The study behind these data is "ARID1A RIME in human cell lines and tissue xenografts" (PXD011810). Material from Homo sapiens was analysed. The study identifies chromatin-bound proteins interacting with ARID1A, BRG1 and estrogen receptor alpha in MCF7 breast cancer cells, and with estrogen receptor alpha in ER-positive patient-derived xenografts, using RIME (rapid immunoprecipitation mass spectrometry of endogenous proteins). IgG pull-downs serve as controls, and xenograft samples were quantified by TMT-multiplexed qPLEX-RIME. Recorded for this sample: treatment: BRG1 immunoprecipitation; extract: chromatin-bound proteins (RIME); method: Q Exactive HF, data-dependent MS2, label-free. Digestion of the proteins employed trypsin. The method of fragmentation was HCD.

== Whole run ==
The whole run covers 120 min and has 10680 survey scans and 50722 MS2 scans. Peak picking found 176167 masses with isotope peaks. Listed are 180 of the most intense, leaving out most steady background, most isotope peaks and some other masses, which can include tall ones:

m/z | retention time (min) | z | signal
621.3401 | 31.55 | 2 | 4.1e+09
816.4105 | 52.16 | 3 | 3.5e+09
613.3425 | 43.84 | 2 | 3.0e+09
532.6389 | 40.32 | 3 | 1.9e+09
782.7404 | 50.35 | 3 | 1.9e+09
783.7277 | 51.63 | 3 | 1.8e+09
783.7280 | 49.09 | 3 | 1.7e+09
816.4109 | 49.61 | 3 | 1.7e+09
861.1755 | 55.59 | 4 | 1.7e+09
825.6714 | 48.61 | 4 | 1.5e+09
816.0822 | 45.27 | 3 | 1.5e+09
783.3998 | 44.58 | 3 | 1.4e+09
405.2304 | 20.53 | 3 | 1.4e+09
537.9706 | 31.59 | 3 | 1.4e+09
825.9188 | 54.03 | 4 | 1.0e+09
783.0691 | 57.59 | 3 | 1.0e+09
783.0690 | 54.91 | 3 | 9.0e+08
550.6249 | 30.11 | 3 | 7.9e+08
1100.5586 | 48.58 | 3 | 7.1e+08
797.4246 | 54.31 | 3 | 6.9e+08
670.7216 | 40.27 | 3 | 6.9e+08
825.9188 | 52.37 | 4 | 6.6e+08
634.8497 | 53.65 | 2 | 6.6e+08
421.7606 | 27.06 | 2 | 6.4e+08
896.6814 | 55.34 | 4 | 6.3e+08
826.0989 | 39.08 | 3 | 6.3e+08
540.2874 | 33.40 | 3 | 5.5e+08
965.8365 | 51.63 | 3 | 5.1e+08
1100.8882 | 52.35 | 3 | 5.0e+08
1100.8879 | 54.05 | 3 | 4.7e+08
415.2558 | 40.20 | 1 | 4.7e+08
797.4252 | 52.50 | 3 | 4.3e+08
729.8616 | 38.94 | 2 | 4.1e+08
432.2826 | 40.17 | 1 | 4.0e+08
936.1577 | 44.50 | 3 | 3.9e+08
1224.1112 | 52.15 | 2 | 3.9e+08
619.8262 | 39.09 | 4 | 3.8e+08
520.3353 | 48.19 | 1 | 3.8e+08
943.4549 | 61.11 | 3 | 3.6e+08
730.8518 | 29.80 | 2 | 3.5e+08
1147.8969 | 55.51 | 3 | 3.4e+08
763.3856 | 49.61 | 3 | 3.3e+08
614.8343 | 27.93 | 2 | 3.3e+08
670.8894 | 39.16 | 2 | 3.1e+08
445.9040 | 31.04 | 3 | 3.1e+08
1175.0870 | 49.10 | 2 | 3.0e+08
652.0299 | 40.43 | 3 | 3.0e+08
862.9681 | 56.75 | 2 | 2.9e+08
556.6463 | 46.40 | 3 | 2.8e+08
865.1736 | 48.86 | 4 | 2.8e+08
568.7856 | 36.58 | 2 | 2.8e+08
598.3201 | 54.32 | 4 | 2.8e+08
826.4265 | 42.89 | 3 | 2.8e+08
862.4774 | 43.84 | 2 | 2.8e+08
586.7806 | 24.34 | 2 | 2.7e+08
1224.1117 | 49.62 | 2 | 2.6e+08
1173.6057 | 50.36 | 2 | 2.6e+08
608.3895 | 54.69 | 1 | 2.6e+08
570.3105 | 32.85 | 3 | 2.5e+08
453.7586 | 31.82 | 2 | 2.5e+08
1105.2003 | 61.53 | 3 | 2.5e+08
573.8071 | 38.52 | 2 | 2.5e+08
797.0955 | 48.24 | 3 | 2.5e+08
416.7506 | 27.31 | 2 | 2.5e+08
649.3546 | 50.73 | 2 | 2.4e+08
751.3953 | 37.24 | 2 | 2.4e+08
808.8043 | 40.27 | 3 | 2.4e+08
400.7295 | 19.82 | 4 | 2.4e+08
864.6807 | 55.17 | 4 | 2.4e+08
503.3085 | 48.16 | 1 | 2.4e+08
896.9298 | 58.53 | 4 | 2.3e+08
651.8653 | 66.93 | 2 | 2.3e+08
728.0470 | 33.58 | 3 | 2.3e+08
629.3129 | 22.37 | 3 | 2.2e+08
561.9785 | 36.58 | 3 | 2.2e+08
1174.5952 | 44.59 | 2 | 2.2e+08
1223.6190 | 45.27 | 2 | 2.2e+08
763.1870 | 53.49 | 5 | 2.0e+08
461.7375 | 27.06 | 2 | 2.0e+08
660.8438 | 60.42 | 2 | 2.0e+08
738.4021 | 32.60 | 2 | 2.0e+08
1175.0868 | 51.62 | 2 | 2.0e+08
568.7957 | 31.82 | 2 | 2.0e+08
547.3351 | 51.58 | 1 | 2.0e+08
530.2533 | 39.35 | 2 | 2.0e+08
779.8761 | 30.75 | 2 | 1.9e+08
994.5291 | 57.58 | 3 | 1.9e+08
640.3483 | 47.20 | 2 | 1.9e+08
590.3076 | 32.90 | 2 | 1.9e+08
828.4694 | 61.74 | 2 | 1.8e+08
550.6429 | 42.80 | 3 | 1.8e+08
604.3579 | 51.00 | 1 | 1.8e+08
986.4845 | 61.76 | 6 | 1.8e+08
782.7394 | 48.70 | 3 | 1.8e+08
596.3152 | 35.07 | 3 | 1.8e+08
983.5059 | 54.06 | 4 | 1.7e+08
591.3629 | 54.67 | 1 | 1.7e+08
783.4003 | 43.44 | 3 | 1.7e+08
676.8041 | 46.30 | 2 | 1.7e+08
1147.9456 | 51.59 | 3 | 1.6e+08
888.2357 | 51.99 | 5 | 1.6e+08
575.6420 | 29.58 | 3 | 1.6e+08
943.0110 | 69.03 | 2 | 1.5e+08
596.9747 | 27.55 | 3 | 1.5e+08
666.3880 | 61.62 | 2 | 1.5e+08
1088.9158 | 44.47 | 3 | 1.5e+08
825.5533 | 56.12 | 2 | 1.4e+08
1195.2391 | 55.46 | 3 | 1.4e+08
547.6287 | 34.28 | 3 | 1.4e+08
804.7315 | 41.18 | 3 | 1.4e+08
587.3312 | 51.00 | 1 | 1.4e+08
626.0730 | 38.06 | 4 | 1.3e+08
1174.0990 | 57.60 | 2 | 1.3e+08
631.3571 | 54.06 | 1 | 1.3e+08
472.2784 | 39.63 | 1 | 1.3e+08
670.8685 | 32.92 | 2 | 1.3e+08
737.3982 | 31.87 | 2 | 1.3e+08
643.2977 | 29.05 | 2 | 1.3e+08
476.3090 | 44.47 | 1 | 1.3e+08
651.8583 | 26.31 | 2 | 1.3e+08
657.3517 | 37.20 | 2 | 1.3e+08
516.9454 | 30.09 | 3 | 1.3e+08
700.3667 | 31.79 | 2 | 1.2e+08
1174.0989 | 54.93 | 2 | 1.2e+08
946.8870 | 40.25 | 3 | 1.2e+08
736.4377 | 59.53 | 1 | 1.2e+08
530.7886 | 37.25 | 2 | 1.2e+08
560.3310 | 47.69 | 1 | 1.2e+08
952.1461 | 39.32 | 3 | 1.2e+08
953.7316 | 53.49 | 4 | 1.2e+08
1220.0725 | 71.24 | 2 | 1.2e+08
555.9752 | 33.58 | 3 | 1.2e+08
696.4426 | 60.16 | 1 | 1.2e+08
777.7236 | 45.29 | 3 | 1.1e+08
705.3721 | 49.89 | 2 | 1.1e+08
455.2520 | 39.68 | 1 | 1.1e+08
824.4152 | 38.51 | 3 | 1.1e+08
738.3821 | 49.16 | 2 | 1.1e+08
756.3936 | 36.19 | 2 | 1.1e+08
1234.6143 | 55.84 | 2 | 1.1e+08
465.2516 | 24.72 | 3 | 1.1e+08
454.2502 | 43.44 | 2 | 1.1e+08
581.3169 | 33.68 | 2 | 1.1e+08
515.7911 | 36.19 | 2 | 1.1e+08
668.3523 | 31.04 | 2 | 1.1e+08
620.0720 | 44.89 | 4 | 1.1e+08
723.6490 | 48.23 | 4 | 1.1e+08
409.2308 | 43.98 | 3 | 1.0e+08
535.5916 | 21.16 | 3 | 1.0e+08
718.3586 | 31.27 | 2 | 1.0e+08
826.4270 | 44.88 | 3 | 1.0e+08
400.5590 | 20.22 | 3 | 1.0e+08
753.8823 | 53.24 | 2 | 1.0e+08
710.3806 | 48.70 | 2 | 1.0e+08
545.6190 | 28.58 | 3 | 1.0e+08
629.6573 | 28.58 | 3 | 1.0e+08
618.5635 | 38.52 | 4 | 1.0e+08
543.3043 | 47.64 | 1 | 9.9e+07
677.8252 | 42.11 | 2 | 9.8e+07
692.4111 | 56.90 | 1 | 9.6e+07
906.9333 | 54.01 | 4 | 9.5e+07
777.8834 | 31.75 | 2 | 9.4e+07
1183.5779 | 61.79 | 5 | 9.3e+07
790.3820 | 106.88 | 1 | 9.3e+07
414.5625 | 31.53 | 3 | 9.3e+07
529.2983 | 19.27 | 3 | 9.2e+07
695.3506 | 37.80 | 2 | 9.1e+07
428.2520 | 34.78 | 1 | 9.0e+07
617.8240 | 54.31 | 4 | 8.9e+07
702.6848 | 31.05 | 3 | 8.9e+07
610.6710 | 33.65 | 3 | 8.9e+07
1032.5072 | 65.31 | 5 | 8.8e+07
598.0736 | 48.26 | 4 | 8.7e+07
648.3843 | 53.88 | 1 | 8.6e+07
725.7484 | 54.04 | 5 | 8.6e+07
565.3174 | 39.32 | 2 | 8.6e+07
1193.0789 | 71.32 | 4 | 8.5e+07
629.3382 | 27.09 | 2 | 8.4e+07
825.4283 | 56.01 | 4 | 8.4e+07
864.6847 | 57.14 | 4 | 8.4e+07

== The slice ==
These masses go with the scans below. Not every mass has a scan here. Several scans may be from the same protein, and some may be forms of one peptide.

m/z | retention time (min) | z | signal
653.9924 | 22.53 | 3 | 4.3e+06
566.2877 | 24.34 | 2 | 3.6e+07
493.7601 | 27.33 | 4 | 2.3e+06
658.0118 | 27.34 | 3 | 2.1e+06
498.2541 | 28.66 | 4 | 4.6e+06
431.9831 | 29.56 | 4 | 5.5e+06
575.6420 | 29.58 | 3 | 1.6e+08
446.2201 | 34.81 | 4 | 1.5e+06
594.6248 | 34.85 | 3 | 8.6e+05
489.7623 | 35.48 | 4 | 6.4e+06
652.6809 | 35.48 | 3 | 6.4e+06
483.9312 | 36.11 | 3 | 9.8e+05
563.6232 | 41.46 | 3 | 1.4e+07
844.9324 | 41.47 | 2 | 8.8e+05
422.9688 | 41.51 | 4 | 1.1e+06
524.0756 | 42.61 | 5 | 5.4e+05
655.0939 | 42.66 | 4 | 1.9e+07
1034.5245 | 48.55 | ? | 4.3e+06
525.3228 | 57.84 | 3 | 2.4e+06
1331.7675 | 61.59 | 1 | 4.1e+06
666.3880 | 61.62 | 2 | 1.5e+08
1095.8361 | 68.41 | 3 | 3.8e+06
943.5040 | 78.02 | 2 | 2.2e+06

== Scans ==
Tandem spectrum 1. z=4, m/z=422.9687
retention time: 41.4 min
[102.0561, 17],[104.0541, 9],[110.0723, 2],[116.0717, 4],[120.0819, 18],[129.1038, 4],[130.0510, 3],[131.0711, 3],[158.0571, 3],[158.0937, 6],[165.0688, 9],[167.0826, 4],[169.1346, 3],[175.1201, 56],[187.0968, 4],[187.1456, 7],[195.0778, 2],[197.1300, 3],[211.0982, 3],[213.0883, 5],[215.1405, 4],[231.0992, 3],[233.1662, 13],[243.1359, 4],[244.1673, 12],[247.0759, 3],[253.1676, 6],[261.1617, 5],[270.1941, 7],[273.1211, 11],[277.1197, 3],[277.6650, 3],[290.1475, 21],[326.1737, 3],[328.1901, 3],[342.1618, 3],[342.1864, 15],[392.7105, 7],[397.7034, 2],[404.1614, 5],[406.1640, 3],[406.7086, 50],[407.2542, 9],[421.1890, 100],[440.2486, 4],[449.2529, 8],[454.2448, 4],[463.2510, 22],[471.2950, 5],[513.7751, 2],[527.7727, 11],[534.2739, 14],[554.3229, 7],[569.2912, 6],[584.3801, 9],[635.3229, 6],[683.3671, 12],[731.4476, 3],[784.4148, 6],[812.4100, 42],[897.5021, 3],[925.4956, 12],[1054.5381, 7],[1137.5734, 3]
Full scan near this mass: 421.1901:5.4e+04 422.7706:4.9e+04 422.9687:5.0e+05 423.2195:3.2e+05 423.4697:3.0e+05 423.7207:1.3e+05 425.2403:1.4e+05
Top hit: LRHFEELETIMDR
Probability: 99%
Fragment assignments: y1 at 175.12, y2 at 290.15, y3 at 421.19, y3^2+ at 211.10, y4 at 534.27, y5 at 635.32, b2 at 270.19, b3 at 407.25, b4 at 554.32, b4^2+ at 277.67, b5 at 683.37, b5^2+ at 342.19, b6 at 812.41, b6^2+ at 406.71, b7 at 925.50, b7^2+ at 463.25, b8 at 1054.54, b8^2+ at 527.77, y1-NH3 at 158.09, y2-NH3 at 273.12, y3-NH3 at 404.16, b2-NH3 at 253.17, b6-H2O^2+ at 397.70, b7-H2O^2+ at 454.24, b9-H2O at 1137.57, b9-H2O^2+ at 569.29, a6 at 784.41, a7 at 897.50, internal-TI-CO at 187.15, internal-TI-H2O at 197.13, internal-ET-H2O at 213.09, internal-TI at 215.14, internal-ET at 231.10, internal-EL at 243.14, internal-MD at 247.08, internal-FE at 277.12, internal-FEE at 406.16, E immonium at 102.06, M immonium at 104.05, H immonium at 110.07, F immonium at 120.08

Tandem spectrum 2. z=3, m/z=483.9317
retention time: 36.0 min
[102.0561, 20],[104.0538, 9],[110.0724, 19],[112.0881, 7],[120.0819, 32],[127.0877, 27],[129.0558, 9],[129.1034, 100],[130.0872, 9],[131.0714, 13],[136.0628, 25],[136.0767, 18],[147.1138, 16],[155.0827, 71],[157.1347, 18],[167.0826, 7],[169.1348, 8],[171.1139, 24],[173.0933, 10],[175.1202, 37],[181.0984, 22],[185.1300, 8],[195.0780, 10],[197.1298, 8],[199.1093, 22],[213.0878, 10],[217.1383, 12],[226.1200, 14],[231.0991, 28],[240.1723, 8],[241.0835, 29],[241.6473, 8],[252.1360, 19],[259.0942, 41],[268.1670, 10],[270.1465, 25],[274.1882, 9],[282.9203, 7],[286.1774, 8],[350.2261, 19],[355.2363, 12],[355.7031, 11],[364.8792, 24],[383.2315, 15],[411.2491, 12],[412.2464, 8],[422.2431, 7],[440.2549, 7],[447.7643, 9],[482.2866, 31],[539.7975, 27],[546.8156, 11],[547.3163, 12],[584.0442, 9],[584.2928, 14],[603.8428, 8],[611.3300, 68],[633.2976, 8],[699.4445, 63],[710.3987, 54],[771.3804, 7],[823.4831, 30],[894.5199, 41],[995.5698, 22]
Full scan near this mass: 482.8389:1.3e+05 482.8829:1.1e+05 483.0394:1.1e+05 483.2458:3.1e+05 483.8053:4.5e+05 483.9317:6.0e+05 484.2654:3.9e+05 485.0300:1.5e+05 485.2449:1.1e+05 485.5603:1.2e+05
Top hit: EEVPTALVEAHVR
Probability: 99%
Fragment assignments: y1 at 175.12, y2 at 274.19, y3 at 411.25, y4 at 482.29, y4^2+ at 241.65, y5 at 611.33, y6 at 710.40, y6^2+ at 355.70, y7 at 823.48, y7^2+ at 412.25, y8 at 894.52, y8^2+ at 447.76, y9 at 995.57, y10^2+ at 546.82, y10^3+ at 364.88, b2 at 259.09, b2-H2O at 241.08, a1 at 102.06, a2 at 231.10, internal-PTA-H2O at 252.14, internal-TAL-H2O at 268.17, internal-PTA at 270.15, internal-TAL at 286.18, internal-PTAL at 383.23, H immonium at 110.07, R-NH3 immonium at 112.09, y10^2+ isotope at 547.32

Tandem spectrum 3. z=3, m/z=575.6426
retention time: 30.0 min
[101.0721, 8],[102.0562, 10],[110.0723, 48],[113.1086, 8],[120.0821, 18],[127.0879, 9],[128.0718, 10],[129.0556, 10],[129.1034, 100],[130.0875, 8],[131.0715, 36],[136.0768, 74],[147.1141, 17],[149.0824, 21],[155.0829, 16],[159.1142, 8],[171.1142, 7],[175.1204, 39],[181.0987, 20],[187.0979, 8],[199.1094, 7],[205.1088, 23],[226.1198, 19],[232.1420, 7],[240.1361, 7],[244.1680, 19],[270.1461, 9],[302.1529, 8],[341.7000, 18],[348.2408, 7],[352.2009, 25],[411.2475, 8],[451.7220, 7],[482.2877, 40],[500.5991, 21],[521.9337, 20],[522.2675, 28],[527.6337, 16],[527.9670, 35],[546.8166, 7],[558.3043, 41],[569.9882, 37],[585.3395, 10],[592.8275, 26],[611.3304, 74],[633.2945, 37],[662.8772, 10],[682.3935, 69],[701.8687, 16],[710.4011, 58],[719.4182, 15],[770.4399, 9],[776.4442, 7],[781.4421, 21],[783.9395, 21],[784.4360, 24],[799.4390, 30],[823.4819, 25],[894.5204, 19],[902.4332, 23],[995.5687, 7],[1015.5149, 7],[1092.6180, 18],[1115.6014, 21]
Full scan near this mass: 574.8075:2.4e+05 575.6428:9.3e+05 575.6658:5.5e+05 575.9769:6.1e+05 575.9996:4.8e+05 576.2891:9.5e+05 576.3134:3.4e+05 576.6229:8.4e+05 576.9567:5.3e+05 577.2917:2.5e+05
Relative to scan 2, the neutral mass is about 275.13 Da heavier. Shared peaks include that scan's y3, y4, y5, y6, y7, y8, y9 and y10^2+.
Top hit: M[+15.9949]KEEVPTALVEAHVR
Probability: 99%
Fragment assignments: y1 at 175.12, y3 at 411.25, y4 at 482.29, y5 at 611.33, y6 at 710.40, y7 at 823.48, y8 at 894.52, y9 at 995.57, y10 at 1092.62, y10^2+ at 546.82, b5 at 633.29, b8 at 902.43, b8^2+ at 451.72, b9 at 1015.51, internal-PTA at 270.15, E immonium at 102.06, H immonium at 110.07

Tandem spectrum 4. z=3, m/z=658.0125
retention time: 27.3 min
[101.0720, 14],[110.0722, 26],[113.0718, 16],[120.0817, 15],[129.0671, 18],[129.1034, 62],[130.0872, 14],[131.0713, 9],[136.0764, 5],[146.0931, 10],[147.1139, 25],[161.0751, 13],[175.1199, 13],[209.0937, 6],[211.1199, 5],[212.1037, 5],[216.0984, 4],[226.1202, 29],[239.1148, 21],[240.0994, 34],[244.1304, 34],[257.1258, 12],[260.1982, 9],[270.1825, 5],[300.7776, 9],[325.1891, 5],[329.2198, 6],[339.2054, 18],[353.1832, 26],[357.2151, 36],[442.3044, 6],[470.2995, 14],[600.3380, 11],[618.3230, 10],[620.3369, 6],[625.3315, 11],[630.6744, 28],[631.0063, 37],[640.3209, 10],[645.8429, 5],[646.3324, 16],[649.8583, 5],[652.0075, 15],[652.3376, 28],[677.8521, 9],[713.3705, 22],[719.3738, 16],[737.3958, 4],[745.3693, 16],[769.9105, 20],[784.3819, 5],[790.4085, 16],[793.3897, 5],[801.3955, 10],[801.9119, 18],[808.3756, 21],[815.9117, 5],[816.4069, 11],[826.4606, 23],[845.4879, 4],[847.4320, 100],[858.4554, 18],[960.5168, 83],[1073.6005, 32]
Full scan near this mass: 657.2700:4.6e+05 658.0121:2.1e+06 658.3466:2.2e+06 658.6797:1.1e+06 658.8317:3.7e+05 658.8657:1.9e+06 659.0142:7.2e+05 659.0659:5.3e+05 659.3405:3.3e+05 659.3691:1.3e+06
Top hit: QQLLADRQAFHM[+15.9949]EQLK
Probability: 90%
Fragment assignments: y1 at 147.11, y2 at 260.20, y6 at 801.40, y10^2+ at 652.34, y12^2+ at 745.37, y13^2+ at 801.91, y14^2+ at 858.46, b2 at 257.13, y1-H2O at 129.10, y1-NH3 at 130.09, y5-CH4SO at 600.34, y5-H2O at 646.33, y6-CH4SO at 737.40, y10-CH4SO^2+ at 620.34, y12-CH4SO^2+ at 713.37, y13-CH4SO^2+ at 769.91, y14-CH4SO^2+ at 826.46, b2-H2O at 239.11, b2-NH3 at 240.10, b3-NH3 at 353.18, b11-H2O^2+ at 645.84, b13-NH3^2+ at 784.38, a1 at 101.07, p-H2O^3+ at 652.01, H immonium at 110.07, F immonium at 120.08

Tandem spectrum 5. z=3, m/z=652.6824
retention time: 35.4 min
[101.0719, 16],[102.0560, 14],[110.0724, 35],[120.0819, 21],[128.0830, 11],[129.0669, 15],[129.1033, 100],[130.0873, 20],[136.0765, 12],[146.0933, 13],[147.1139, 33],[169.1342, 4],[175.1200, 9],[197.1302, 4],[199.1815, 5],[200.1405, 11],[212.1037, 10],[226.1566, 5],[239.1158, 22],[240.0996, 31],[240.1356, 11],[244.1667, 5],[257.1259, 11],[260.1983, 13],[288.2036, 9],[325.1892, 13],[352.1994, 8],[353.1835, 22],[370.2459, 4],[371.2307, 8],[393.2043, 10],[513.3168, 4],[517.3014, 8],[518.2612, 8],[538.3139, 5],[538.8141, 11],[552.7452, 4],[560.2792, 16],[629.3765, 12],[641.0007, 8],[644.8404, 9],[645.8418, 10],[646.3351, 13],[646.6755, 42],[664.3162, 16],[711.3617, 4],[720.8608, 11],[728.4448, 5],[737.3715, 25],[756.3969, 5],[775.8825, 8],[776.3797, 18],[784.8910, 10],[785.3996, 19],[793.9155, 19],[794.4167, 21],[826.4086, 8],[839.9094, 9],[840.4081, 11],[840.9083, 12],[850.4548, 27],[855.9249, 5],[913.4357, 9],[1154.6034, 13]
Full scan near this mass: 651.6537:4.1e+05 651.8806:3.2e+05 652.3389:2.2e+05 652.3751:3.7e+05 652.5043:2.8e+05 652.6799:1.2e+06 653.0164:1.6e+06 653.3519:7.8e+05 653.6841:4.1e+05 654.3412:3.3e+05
Against scan 4, the neutral mass is about 15.99 Da lighter. Shared peaks include scan 4's b2, y1 and y2. Shifted by that mass, divided by the ion's charge: scan 4's y6 to 785.40, y12^2+ to 737.37, y13^2+ to 793.92, y14^2+ to 850.45.
Top hit: QQLLADRQAFHMEQLK
Probability: 99%
Fragment assignments: y1 at 147.11, y2 at 260.20, y4 at 517.30, y6 at 785.40, y6^2+ at 393.20, y12^2+ at 737.37, y13^2+ at 793.92, y14^2+ at 850.45, b2 at 257.13, b13^2+ at 784.89, y1-H2O at 129.10, y1-NH3 at 130.09, y3-H2O at 370.25, y3-NH3 at 371.23, b2-H2O at 239.12, b2-NH3 at 240.10, b3-H2O at 352.20, b3-NH3 at 353.18, b10-NH3 at 1154.60, b11-H2O^2+ at 645.84, b11-NH3^2+ at 646.34, b12-H2O^2+ at 711.36, b13-H2O^2+ at 775.88, b13-NH3^2+ at 776.38, b14-H2O^2+ at 839.91, b14-NH3^2+ at 840.41, a1 at 101.07, p-H2O^3+ at 646.68, E immonium at 102.06, H immonium at 110.07, F immonium at 120.08, y13^2+ isotope at 794.42, b14-NH3^2+ isotope at 840.91

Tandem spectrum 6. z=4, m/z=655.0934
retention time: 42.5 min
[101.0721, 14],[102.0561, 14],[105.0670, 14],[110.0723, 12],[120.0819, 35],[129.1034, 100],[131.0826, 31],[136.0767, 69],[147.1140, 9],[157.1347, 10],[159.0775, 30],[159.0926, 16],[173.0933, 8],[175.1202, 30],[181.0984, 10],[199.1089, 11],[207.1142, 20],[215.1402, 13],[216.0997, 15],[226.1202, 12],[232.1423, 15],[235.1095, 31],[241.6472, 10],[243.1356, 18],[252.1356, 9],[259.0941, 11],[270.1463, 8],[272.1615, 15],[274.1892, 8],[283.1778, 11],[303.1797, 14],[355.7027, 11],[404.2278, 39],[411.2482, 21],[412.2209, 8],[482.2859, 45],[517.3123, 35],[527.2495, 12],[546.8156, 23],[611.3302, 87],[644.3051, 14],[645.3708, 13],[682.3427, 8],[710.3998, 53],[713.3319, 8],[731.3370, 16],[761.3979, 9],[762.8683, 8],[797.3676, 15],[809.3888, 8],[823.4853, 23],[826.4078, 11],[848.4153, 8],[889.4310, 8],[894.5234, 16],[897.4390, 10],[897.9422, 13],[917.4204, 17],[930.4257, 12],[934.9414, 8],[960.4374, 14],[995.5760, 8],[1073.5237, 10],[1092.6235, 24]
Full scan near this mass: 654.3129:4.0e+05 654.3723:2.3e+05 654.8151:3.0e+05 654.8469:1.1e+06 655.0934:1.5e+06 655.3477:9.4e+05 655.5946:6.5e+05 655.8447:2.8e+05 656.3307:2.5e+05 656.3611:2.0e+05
Top hit: SALEEFSKM[+15.9949]KEEVPTALVEAHVR isolated at M+1
Probability: 99%
Fragment assignments: y1 at 175.12, y2 at 274.19, y3 at 411.25, y4 at 482.29, y4^2+ at 241.65, y5 at 611.33, y6 at 710.40, y6^2+ at 355.70, y7 at 823.49, y8 at 894.52, y9 at 995.58, y10 at 1092.62, y10^2+ at 546.82, b2 at 159.08, b3 at 272.16, b12^2+ at 713.33, b13^2+ at 762.87, b16^2+ at 897.44, a2 at 131.08, internal-TA at 173.09, internal-PT-H2O at 181.10, internal-PT at 199.11, internal-FS-CO at 207.11, internal-LE-CO at 215.14, internal-FS at 235.11, internal-LE at 243.14, internal-PTA-H2O at 252.14, internal-EE at 259.09, internal-PTA at 270.15, E immonium at 102.06, H immonium at 110.07, F immonium at 120.08, b16^2+ isotope at 897.94

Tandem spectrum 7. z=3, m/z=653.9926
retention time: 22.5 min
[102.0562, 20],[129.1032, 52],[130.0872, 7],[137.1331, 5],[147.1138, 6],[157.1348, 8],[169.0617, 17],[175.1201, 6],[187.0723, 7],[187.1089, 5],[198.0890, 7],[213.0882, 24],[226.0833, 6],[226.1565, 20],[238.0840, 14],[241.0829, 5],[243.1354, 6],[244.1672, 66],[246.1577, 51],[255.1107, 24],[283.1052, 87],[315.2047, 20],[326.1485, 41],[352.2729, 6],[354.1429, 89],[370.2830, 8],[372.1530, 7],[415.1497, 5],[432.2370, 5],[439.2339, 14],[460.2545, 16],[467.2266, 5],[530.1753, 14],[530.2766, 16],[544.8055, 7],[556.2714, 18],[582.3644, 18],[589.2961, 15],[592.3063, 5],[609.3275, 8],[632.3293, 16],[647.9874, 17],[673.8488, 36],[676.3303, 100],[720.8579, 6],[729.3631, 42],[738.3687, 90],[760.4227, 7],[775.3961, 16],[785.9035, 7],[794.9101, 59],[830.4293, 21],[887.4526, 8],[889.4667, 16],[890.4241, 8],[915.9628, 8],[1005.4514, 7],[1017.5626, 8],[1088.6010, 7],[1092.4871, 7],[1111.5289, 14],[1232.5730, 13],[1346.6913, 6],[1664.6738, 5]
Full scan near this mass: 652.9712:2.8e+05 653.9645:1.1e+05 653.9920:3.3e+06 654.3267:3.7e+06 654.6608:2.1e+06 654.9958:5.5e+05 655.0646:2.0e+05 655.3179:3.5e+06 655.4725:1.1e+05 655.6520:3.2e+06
Top hit: EGGGAIEEEAKEKTSEAPK
Probability: 99%
Fragment assignments: y1 at 147.11, y2 at 244.17, y3 at 315.20, y6 at 632.33, y7 at 760.42, y8 at 889.47, y9 at 1017.56, y10 at 1088.60, y10^2+ at 544.81, y11^2+ at 609.33, y12 at 1346.69, y12^2+ at 673.85, y13^2+ at 738.37, y14^2+ at 794.91, y15^2+ at 830.43, y17^2+ at 887.45, y18^2+ at 915.96, b2 at 187.07, b5 at 372.15, y1-H2O at 129.10, y1-NH3 at 130.09, y2-H2O at 226.16, y13-H2O^2+ at 729.36, y14-H2O^2+ at 785.90, b2-H2O at 169.06, b3-H2O at 226.08, b4-H2O at 283.11, b5-H2O at 354.14, b6-H2O at 467.23, a1 at 102.06, p-H2O^3+ at 647.99, internal-IE at 243.14

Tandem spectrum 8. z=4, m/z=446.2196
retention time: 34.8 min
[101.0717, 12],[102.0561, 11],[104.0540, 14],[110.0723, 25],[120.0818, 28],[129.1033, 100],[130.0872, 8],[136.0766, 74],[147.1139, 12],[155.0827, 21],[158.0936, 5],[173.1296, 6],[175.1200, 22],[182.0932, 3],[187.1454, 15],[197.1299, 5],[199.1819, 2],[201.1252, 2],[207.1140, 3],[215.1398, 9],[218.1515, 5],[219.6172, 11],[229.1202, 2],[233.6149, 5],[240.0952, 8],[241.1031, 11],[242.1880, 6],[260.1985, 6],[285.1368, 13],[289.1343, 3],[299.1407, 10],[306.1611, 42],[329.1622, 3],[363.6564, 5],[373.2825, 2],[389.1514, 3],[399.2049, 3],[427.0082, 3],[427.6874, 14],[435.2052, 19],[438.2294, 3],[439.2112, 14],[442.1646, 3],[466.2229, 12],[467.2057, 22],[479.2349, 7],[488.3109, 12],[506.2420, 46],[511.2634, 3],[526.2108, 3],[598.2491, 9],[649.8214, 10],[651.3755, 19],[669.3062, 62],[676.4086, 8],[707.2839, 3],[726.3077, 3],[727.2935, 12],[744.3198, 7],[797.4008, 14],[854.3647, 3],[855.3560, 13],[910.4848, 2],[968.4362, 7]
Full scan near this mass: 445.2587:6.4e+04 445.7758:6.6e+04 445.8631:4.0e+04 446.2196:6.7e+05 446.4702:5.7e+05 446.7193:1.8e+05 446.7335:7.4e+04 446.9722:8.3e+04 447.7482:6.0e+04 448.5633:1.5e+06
Top hit: QAFHMEQLKYAEMR
Probability: 99%
Fragment assignments: y1 at 175.12, y2 at 306.16, y3 at 435.21, y4 at 506.24, y5 at 669.31, y6 at 797.40, y6^2+ at 399.20, y7 at 910.48, y10^2+ at 649.82, y11^3+ at 479.23, b6 at 744.32, y1-NH3 at 158.09, y2-NH3 at 289.13, y8-NH3^2+ at 511.26, b2-H2O at 182.09, b3-H2O at 329.16, b4-H2O at 466.22, b4-NH3 at 467.21, b4-H2O^2+ at 233.61, b5-NH3 at 598.25, b6-H2O at 726.31, b6-NH3 at 727.29, b6-H2O^2+ at 363.66, b7-H2O at 854.36, b7-NH3 at 855.36, b7-H2O^2+ at 427.69, b8-NH3 at 968.44, a1 at 101.07, internal-LK at 242.19, internal-FH at 285.14, internal-MEQ at 389.15, internal-HMEQ at 526.21, E immonium at 102.06, M immonium at 104.05, H immonium at 110.07, F immonium at 120.08, Y immonium at 136.08

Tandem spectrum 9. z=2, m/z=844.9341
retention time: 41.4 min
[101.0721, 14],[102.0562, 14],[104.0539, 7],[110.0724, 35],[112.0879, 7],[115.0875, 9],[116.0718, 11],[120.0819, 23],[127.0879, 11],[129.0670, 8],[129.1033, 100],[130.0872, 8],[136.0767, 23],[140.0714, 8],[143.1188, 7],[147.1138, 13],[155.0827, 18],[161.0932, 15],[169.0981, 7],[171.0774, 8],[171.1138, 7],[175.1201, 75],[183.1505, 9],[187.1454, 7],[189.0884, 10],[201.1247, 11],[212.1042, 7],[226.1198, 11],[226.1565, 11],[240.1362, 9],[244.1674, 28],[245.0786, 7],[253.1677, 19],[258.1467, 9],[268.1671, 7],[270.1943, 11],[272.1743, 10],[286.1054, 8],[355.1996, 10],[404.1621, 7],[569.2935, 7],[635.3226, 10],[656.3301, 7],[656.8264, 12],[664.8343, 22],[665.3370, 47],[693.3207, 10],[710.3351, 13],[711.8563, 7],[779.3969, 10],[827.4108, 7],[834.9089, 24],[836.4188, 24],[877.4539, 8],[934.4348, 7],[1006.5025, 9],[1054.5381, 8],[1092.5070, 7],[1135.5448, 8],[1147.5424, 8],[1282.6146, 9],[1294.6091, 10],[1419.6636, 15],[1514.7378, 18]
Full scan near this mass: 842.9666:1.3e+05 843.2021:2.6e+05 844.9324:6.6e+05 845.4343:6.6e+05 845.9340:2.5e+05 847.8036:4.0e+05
The same neutral mass as scan 1, in a different charge state and at about the same time. Shared peaks include that scan's b2, b8, y1 and y5.
Top hit: LRHFEELETIMDR
Probability: 99%
Fragment assignments: y1 at 175.12, y5 at 635.32, y7 at 877.45, y8 at 1006.50, y9 at 1135.54, y10 at 1282.61, y11 at 1419.66, y11^2+ at 710.34, b2 at 270.19, b8 at 1054.54, b12 at 1514.74, y3-NH3 at 404.16, b2-NH3 at 253.17, b9-H2O^2+ at 569.29, p-NH3^2+ at 836.42, E immonium at 102.06, M immonium at 104.05, H immonium at 110.07, R-NH3 immonium at 112.09, F immonium at 120.08

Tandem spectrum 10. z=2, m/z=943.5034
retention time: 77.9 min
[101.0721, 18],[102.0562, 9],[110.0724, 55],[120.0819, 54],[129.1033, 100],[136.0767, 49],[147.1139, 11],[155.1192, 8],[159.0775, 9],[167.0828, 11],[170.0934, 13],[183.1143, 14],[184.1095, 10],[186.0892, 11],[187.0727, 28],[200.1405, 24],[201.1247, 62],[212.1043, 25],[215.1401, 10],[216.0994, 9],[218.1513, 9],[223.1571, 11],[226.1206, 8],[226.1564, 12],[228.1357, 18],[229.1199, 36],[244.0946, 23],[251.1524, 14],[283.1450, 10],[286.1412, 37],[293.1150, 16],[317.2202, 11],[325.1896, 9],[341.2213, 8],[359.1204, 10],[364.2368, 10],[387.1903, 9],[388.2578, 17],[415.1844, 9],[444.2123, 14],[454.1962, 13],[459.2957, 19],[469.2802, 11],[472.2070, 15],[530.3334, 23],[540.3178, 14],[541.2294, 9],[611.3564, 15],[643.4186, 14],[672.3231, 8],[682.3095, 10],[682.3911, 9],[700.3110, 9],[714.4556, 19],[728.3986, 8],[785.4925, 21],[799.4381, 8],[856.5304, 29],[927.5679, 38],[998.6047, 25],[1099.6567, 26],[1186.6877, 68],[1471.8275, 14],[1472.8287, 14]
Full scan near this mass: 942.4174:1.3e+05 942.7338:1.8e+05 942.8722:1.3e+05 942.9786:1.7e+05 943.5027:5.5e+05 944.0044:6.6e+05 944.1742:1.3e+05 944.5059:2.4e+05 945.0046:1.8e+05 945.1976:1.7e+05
Top hit: DIGEGN[+0.9840]LSTAAAAALAAAAVK
Probability: 95%
Fragment assignments: y1 at 147.11, y3 at 317.22, y4 at 388.26, y5 at 459.30, y6 at 530.33, y7 at 643.42, y8 at 714.46, y9 at 785.49, y10 at 856.53, y11 at 927.57, y12 at 998.60, y13 at 1099.66, y14 at 1186.69, y17 at 1471.83, b2 at 229.12, b3 at 286.14, b4 at 415.18, b5 at 472.21, y1-H2O at 129.10, b5-H2O at 454.20, b7-H2O at 682.31, a2 at 201.12, a4 at 387.19, a5 at 444.21, internal-GE-CO at 159.08, internal-GE at 187.07, internal-GEG at 244.09, internal-GEGN[+0.9840] at 359.12, E immonium at 102.06, y17 isotope at 1472.83

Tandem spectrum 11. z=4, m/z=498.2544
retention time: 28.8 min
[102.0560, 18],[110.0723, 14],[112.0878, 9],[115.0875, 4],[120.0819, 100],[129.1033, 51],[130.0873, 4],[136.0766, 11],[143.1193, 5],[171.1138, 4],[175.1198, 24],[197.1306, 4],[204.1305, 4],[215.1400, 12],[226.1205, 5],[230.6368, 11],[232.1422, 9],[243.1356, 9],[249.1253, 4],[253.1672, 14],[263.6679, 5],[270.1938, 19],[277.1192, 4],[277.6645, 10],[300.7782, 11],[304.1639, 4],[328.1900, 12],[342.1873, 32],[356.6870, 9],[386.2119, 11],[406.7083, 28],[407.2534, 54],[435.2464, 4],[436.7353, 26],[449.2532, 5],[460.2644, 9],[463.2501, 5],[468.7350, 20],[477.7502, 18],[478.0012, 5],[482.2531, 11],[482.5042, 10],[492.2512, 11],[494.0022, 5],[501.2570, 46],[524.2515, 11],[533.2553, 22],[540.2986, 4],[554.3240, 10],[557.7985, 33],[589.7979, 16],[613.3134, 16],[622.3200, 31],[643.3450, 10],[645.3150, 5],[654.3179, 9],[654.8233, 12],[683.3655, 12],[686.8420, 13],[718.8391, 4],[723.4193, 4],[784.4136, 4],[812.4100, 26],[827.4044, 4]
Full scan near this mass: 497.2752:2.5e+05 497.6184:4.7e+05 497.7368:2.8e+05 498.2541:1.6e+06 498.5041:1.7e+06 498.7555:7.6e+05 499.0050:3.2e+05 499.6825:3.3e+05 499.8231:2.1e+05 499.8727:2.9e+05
Relative to scan 1, the neutral mass is about 301.14 Da heavier. Shared peaks include scan 1's b4, b4^2+, b5, b5^2+, b6, b6^2+, b7^2+ and y1.
Top hit: LRHFEELETIM[+15.9949]DRER
Probability: 99%
Fragment assignments: y1 at 175.12, y2 at 304.16, y3 at 460.26, y3^2+ at 230.64, y7^2+ at 468.74, y8^2+ at 533.26, y9^2+ at 589.80, y10^2+ at 654.32, y11^2+ at 718.84, b2 at 270.19, b3 at 407.25, b3^2+ at 204.13, b4 at 554.32, b4^2+ at 277.66, b5 at 683.37, b5^2+ at 342.19, b6 at 812.41, b6^2+ at 406.71, b7^2+ at 463.25, y7-CH4SO^2+ at 436.74, y8-CH4SO^2+ at 501.26, y8-H2O^2+ at 524.25, y9-CH4SO^2+ at 557.80, y10-CH4SO^2+ at 622.32, y10-H2O^2+ at 645.32, y11-CH4SO^2+ at 686.84, b2-NH3 at 253.17, a6 at 784.41, p-CH4SO^4+ at 482.25, internal-TI-H2O at 197.13, internal-TI at 215.14, internal-EL at 243.14, internal-FE-CO at 249.13, internal-FE at 277.12, E immonium at 102.06, H immonium at 110.07, R-NH3 immonium at 112.09, F immonium at 120.08, p-CH4SO^4+ isotope at 482.50, y10^2+ isotope at 654.82

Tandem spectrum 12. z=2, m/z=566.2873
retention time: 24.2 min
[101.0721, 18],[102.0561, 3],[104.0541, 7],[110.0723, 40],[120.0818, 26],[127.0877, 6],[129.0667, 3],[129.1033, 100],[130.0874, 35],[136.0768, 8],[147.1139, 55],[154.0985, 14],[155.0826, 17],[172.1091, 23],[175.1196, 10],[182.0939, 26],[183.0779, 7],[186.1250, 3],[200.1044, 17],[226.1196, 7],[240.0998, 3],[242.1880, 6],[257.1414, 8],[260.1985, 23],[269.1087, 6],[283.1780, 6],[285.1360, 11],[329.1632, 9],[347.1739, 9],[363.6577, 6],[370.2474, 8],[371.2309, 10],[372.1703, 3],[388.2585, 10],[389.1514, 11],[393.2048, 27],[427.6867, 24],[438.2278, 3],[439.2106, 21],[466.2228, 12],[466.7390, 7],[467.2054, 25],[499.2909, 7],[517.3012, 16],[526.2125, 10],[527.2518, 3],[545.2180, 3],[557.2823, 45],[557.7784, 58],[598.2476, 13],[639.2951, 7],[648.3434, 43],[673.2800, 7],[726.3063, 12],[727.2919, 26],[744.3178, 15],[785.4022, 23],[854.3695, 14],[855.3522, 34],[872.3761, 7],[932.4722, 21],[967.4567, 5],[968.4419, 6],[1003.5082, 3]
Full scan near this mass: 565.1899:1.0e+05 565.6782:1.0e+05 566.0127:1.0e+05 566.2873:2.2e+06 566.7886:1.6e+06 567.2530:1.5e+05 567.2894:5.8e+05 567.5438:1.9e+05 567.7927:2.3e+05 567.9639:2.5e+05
Relative to scan 8, the neutral mass is about 650.29 Da lighter. Recurring here: that scan's b6. Moved by the same mass: that scan's y6 to 147.11 (y1 here), y7 to 260.20 (y2 here).
Top hit: QAFHMEQLK
Probability: 99%
Fragment assignments: y1 at 147.11, y2 at 260.20, y3 at 388.26, y4 at 517.30, y5 at 648.34, y6 at 785.40, y6^2+ at 393.20, y7 at 932.47, y7^2+ at 466.74, y8 at 1003.51, b2 at 200.10, b3 at 347.17, b6 at 744.32, b7 at 872.38, y1-H2O at 129.10, y1-NH3 at 130.09, y2-H2O at 242.19, y3-H2O at 370.25, y3-NH3 at 371.23, y4-H2O at 499.29, b2-H2O at 182.09, b2-NH3 at 183.08, b3-H2O at 329.16, b4-H2O at 466.22, b4-NH3 at 467.21, b5-NH3 at 598.25, b6-H2O at 726.31, b6-NH3 at 727.29, b6-H2O^2+ at 363.66, b7-H2O at 854.37, b7-NH3 at 855.35, b7-H2O^2+ at 427.69, b8-H2O at 967.46, b8-NH3 at 968.44, a1 at 101.07, a2 at 172.11, p-H2O^2+ at 557.28, p-NH3^2+ at 557.78, internal-FH-CO at 257.14, internal-HM at 269.11, internal-FH at 285.14, internal-MEQ at 389.15, internal-HMEQ at 526.21, internal-FHME at 545.22, E immonium at 102.06, M immonium at 104.05, H immonium at 110.07, F immonium at 120.08

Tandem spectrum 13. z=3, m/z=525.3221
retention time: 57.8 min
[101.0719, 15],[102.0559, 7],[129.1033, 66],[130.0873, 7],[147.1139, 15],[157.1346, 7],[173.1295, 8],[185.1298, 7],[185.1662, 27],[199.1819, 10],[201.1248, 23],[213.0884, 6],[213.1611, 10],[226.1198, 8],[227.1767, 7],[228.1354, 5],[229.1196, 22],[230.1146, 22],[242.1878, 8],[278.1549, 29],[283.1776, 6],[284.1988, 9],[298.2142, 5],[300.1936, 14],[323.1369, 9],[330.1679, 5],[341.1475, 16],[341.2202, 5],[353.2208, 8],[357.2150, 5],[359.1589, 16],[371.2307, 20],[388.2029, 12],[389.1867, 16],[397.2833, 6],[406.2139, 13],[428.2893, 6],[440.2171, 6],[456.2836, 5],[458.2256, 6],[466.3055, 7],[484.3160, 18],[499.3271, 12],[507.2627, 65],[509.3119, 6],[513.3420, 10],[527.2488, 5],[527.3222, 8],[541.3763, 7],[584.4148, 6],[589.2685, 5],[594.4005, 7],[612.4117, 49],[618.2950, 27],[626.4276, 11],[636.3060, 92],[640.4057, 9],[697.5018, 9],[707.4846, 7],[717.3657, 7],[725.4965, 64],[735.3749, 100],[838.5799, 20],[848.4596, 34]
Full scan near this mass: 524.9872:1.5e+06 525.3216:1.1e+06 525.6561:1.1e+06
Top hit: IKSLVALLVETQMK isolated at M+1
Probability: 99%
Fragment assignments: y1 at 147.11, y2 at 278.15, y3 at 406.21, y4 at 507.26, y5 at 636.31, y6 at 735.37, y7 at 848.46, b2 at 242.19, b5 at 541.38, b6 at 612.41, b7 at 725.50, b8 at 838.58, y1-H2O at 129.10, y1-NH3 at 130.09, y3-H2O at 388.20, y3-NH3 at 389.19, y5-H2O at 618.30, y6-H2O at 717.37, b6-H2O at 594.40, b7-H2O at 707.48, a6 at 584.41, a7 at 697.50, internal-AL-CO at 157.13, internal-SL-CO at 173.13, internal-AL at 185.13, internal-LV-CO at 185.17, internal-LL-CO at 199.18, internal-SL at 201.12, internal-LV at 213.16, internal-LL at 227.18, internal-VE at 229.12, internal-TQ at 230.11, internal-LVA at 284.20, internal-ALL at 298.21, internal-SLV at 300.19, internal-VET at 330.17, internal-ETQ-H2O at 341.15, internal-ETQ at 359.16, internal-SLVA at 371.23, internal-LVAL at 397.28, internal-KSLV at 428.29, internal-VETQ at 458.23, Q immonium at 101.07, E immonium at 102.06

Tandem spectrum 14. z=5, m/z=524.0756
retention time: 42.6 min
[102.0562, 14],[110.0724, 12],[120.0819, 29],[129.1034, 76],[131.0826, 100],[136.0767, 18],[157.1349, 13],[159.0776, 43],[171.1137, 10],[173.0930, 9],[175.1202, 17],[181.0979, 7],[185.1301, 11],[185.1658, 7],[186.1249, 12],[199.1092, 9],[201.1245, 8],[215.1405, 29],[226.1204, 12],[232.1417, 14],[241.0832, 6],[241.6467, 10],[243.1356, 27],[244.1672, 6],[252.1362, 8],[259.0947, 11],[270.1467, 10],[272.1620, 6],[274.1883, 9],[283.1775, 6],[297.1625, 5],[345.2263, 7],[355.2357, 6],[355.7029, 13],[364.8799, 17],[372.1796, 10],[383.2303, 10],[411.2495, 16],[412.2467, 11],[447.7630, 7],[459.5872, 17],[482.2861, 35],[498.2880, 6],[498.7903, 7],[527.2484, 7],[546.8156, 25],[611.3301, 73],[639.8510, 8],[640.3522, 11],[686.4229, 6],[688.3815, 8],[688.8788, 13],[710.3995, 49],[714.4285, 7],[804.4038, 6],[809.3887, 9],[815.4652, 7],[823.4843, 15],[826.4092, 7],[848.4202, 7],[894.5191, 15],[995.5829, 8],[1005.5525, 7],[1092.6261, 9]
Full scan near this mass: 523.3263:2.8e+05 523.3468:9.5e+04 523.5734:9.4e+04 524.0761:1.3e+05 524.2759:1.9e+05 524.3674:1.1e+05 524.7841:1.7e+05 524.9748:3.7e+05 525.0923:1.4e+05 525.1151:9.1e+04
Relative to scan 3, this peptide measures about 891.44 Da heavier. Recurring here: scan 3's y3, y4, y5, y6, y7, y8, y10 and y10^2+.
Top hit: SALEEFSKM[+15.9949]KEEVPTALVEAHVR
Probability: 99%
Fragment assignments: y1 at 175.12, y2 at 274.19, y3 at 411.25, y4 at 482.29, y4^2+ at 241.65, y5 at 611.33, y6 at 710.40, y6^2+ at 355.70, y7 at 823.48, y7^2+ at 412.25, y8 at 894.52, y8^2+ at 447.76, y9^2+ at 498.29, y10 at 1092.63, y10^2+ at 546.82, y10^3+ at 364.88, b2 at 159.08, b3 at 272.16, y5-H2O^2+ at 297.16, a2 at 131.08, a3 at 244.17, internal-AL-CO at 157.13, internal-PT-CO at 171.11, internal-TA at 173.09, internal-PT-H2O at 181.10, internal-AL at 185.13, internal-PT at 199.11, internal-LE-CO at 215.14, internal-EE-H2O at 241.08, internal-LE at 243.14, internal-PTA-H2O at 252.14, internal-EE at 259.09, internal-PTA at 270.15, internal-LEE at 372.18, internal-PTAL at 383.23, E immonium at 102.06, H immonium at 110.07, F immonium at 120.08, y9^2+ isotope at 498.79

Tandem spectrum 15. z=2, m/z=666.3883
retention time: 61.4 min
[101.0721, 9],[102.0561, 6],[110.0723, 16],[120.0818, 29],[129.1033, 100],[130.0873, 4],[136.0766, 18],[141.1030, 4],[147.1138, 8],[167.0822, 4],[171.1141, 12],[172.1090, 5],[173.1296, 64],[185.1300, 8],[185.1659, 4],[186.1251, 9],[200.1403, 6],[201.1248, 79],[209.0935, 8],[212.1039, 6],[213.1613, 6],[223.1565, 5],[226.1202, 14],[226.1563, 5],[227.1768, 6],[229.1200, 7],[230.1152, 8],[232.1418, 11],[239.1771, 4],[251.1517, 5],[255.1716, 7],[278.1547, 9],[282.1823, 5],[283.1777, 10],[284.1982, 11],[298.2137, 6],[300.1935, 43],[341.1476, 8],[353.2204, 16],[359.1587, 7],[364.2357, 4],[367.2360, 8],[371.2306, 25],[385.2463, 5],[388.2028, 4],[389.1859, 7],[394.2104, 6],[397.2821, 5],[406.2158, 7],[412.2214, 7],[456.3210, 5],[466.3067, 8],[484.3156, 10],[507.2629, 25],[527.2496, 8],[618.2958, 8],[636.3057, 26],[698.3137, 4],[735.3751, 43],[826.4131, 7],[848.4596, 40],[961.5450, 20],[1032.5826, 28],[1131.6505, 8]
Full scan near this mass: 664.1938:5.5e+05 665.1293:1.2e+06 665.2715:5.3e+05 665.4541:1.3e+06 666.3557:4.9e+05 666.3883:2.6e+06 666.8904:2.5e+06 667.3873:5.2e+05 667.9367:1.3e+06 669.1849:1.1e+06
Top hit: SLVALLVETQMK
Probability: 99%
Fragment assignments: y1 at 147.11, y2 at 278.15, y3 at 406.22, y4 at 507.26, y5 at 636.31, y6 at 735.38, y7 at 848.46, y8 at 961.55, y9 at 1032.58, y10 at 1131.65, b2 at 201.12, b3 at 300.19, b4 at 371.23, b5 at 484.32, y1-H2O at 129.10, y1-NH3 at 130.09, y3-H2O at 388.20, y3-NH3 at 389.19, y5-H2O at 618.30, b3-H2O at 282.18, b4-H2O at 353.22, b5-H2O at 466.31, a2 at 173.13, a5 at 456.32, internal-VA at 171.11, internal-AL at 185.13, internal-LV-CO at 185.17, internal-TQ-H2O at 212.10, internal-LV at 213.16, internal-LL at 227.18, internal-VE at 229.12, internal-TQ at 230.12, internal-LVA at 284.20, internal-ALL at 298.21, internal-ETQ-H2O at 341.15, internal-ETQ at 359.16, internal-LVAL at 397.28, Q immonium at 101.07, E immonium at 102.06

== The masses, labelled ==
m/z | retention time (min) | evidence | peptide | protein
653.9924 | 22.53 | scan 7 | EGGGAIEEEAKEKTSEAPK | SMARCC2
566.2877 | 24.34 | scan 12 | QAFHMEQLK | SMARCC2
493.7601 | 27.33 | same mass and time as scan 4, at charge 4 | QQLLADRQAFHM[+15.9949]EQLK | SMARCC2
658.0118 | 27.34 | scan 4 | QQLLADRQAFHM[+15.9949]EQLK | SMARCC2
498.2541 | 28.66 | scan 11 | LRHFEELETIM[+15.9949]DRER | SMARCC2
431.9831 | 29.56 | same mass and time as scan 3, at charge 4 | M[+15.9949]KEEVPTALVEAHVR | SMARCC2
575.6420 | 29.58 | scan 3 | M[+15.9949]KEEVPTALVEAHVR | SMARCC2
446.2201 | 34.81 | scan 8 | QAFHMEQLKYAEMR | SMARCC2
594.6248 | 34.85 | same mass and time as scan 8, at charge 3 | QAFHMEQLKYAEMR | SMARCC2
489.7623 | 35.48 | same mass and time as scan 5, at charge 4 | QQLLADRQAFHMEQLK | SMARCC2
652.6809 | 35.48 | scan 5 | QQLLADRQAFHMEQLK | SMARCC2
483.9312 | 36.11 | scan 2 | EEVPTALVEAHVR | SMARCC2
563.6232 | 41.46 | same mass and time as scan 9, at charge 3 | LRHFEELETIMDR | SMARCC2 (or a close relative)
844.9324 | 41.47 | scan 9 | LRHFEELETIMDR | SMARCC2 (or a close relative)
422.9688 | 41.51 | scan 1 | LRHFEELETIMDR | SMARCC2 (or a close relative)
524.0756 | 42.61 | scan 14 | SALEEFSKM[+15.9949]KEEVPTALVEAHVR | SMARCC2
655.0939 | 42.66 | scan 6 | SALEEFSKM[+15.9949]KEEVPTALVEAHVR isolated at M+1 | SMARCC2
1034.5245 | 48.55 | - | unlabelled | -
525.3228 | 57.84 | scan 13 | IKSLVALLVETQMK isolated at M+1 | SMARCC2 (or a close relative)
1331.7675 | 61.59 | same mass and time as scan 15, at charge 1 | SLVALLVETQMK | SMARCC2 (or a close relative)
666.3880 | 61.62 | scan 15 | SLVALLVETQMK | SMARCC2 (or a close relative)
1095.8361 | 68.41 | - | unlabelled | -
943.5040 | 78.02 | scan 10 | DIGEGN[+0.9840]LSTAAAAALAAAAVK | SMARCC2

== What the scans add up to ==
- Scans 1, 2, 3, 4, 5, 6, 7, 8, 9, 10, 11, 12, 13, 14 and 15: 12 peptides of SWI/SNF complex subunit SMARCC2 (SMARCC2, Q8TAQ2). These scans cover residues 695-717, 777-795, 852-872, 884-897, 903-917 and 925-945 of its 1214 residues. 3 of the peptides could also come from a close relative.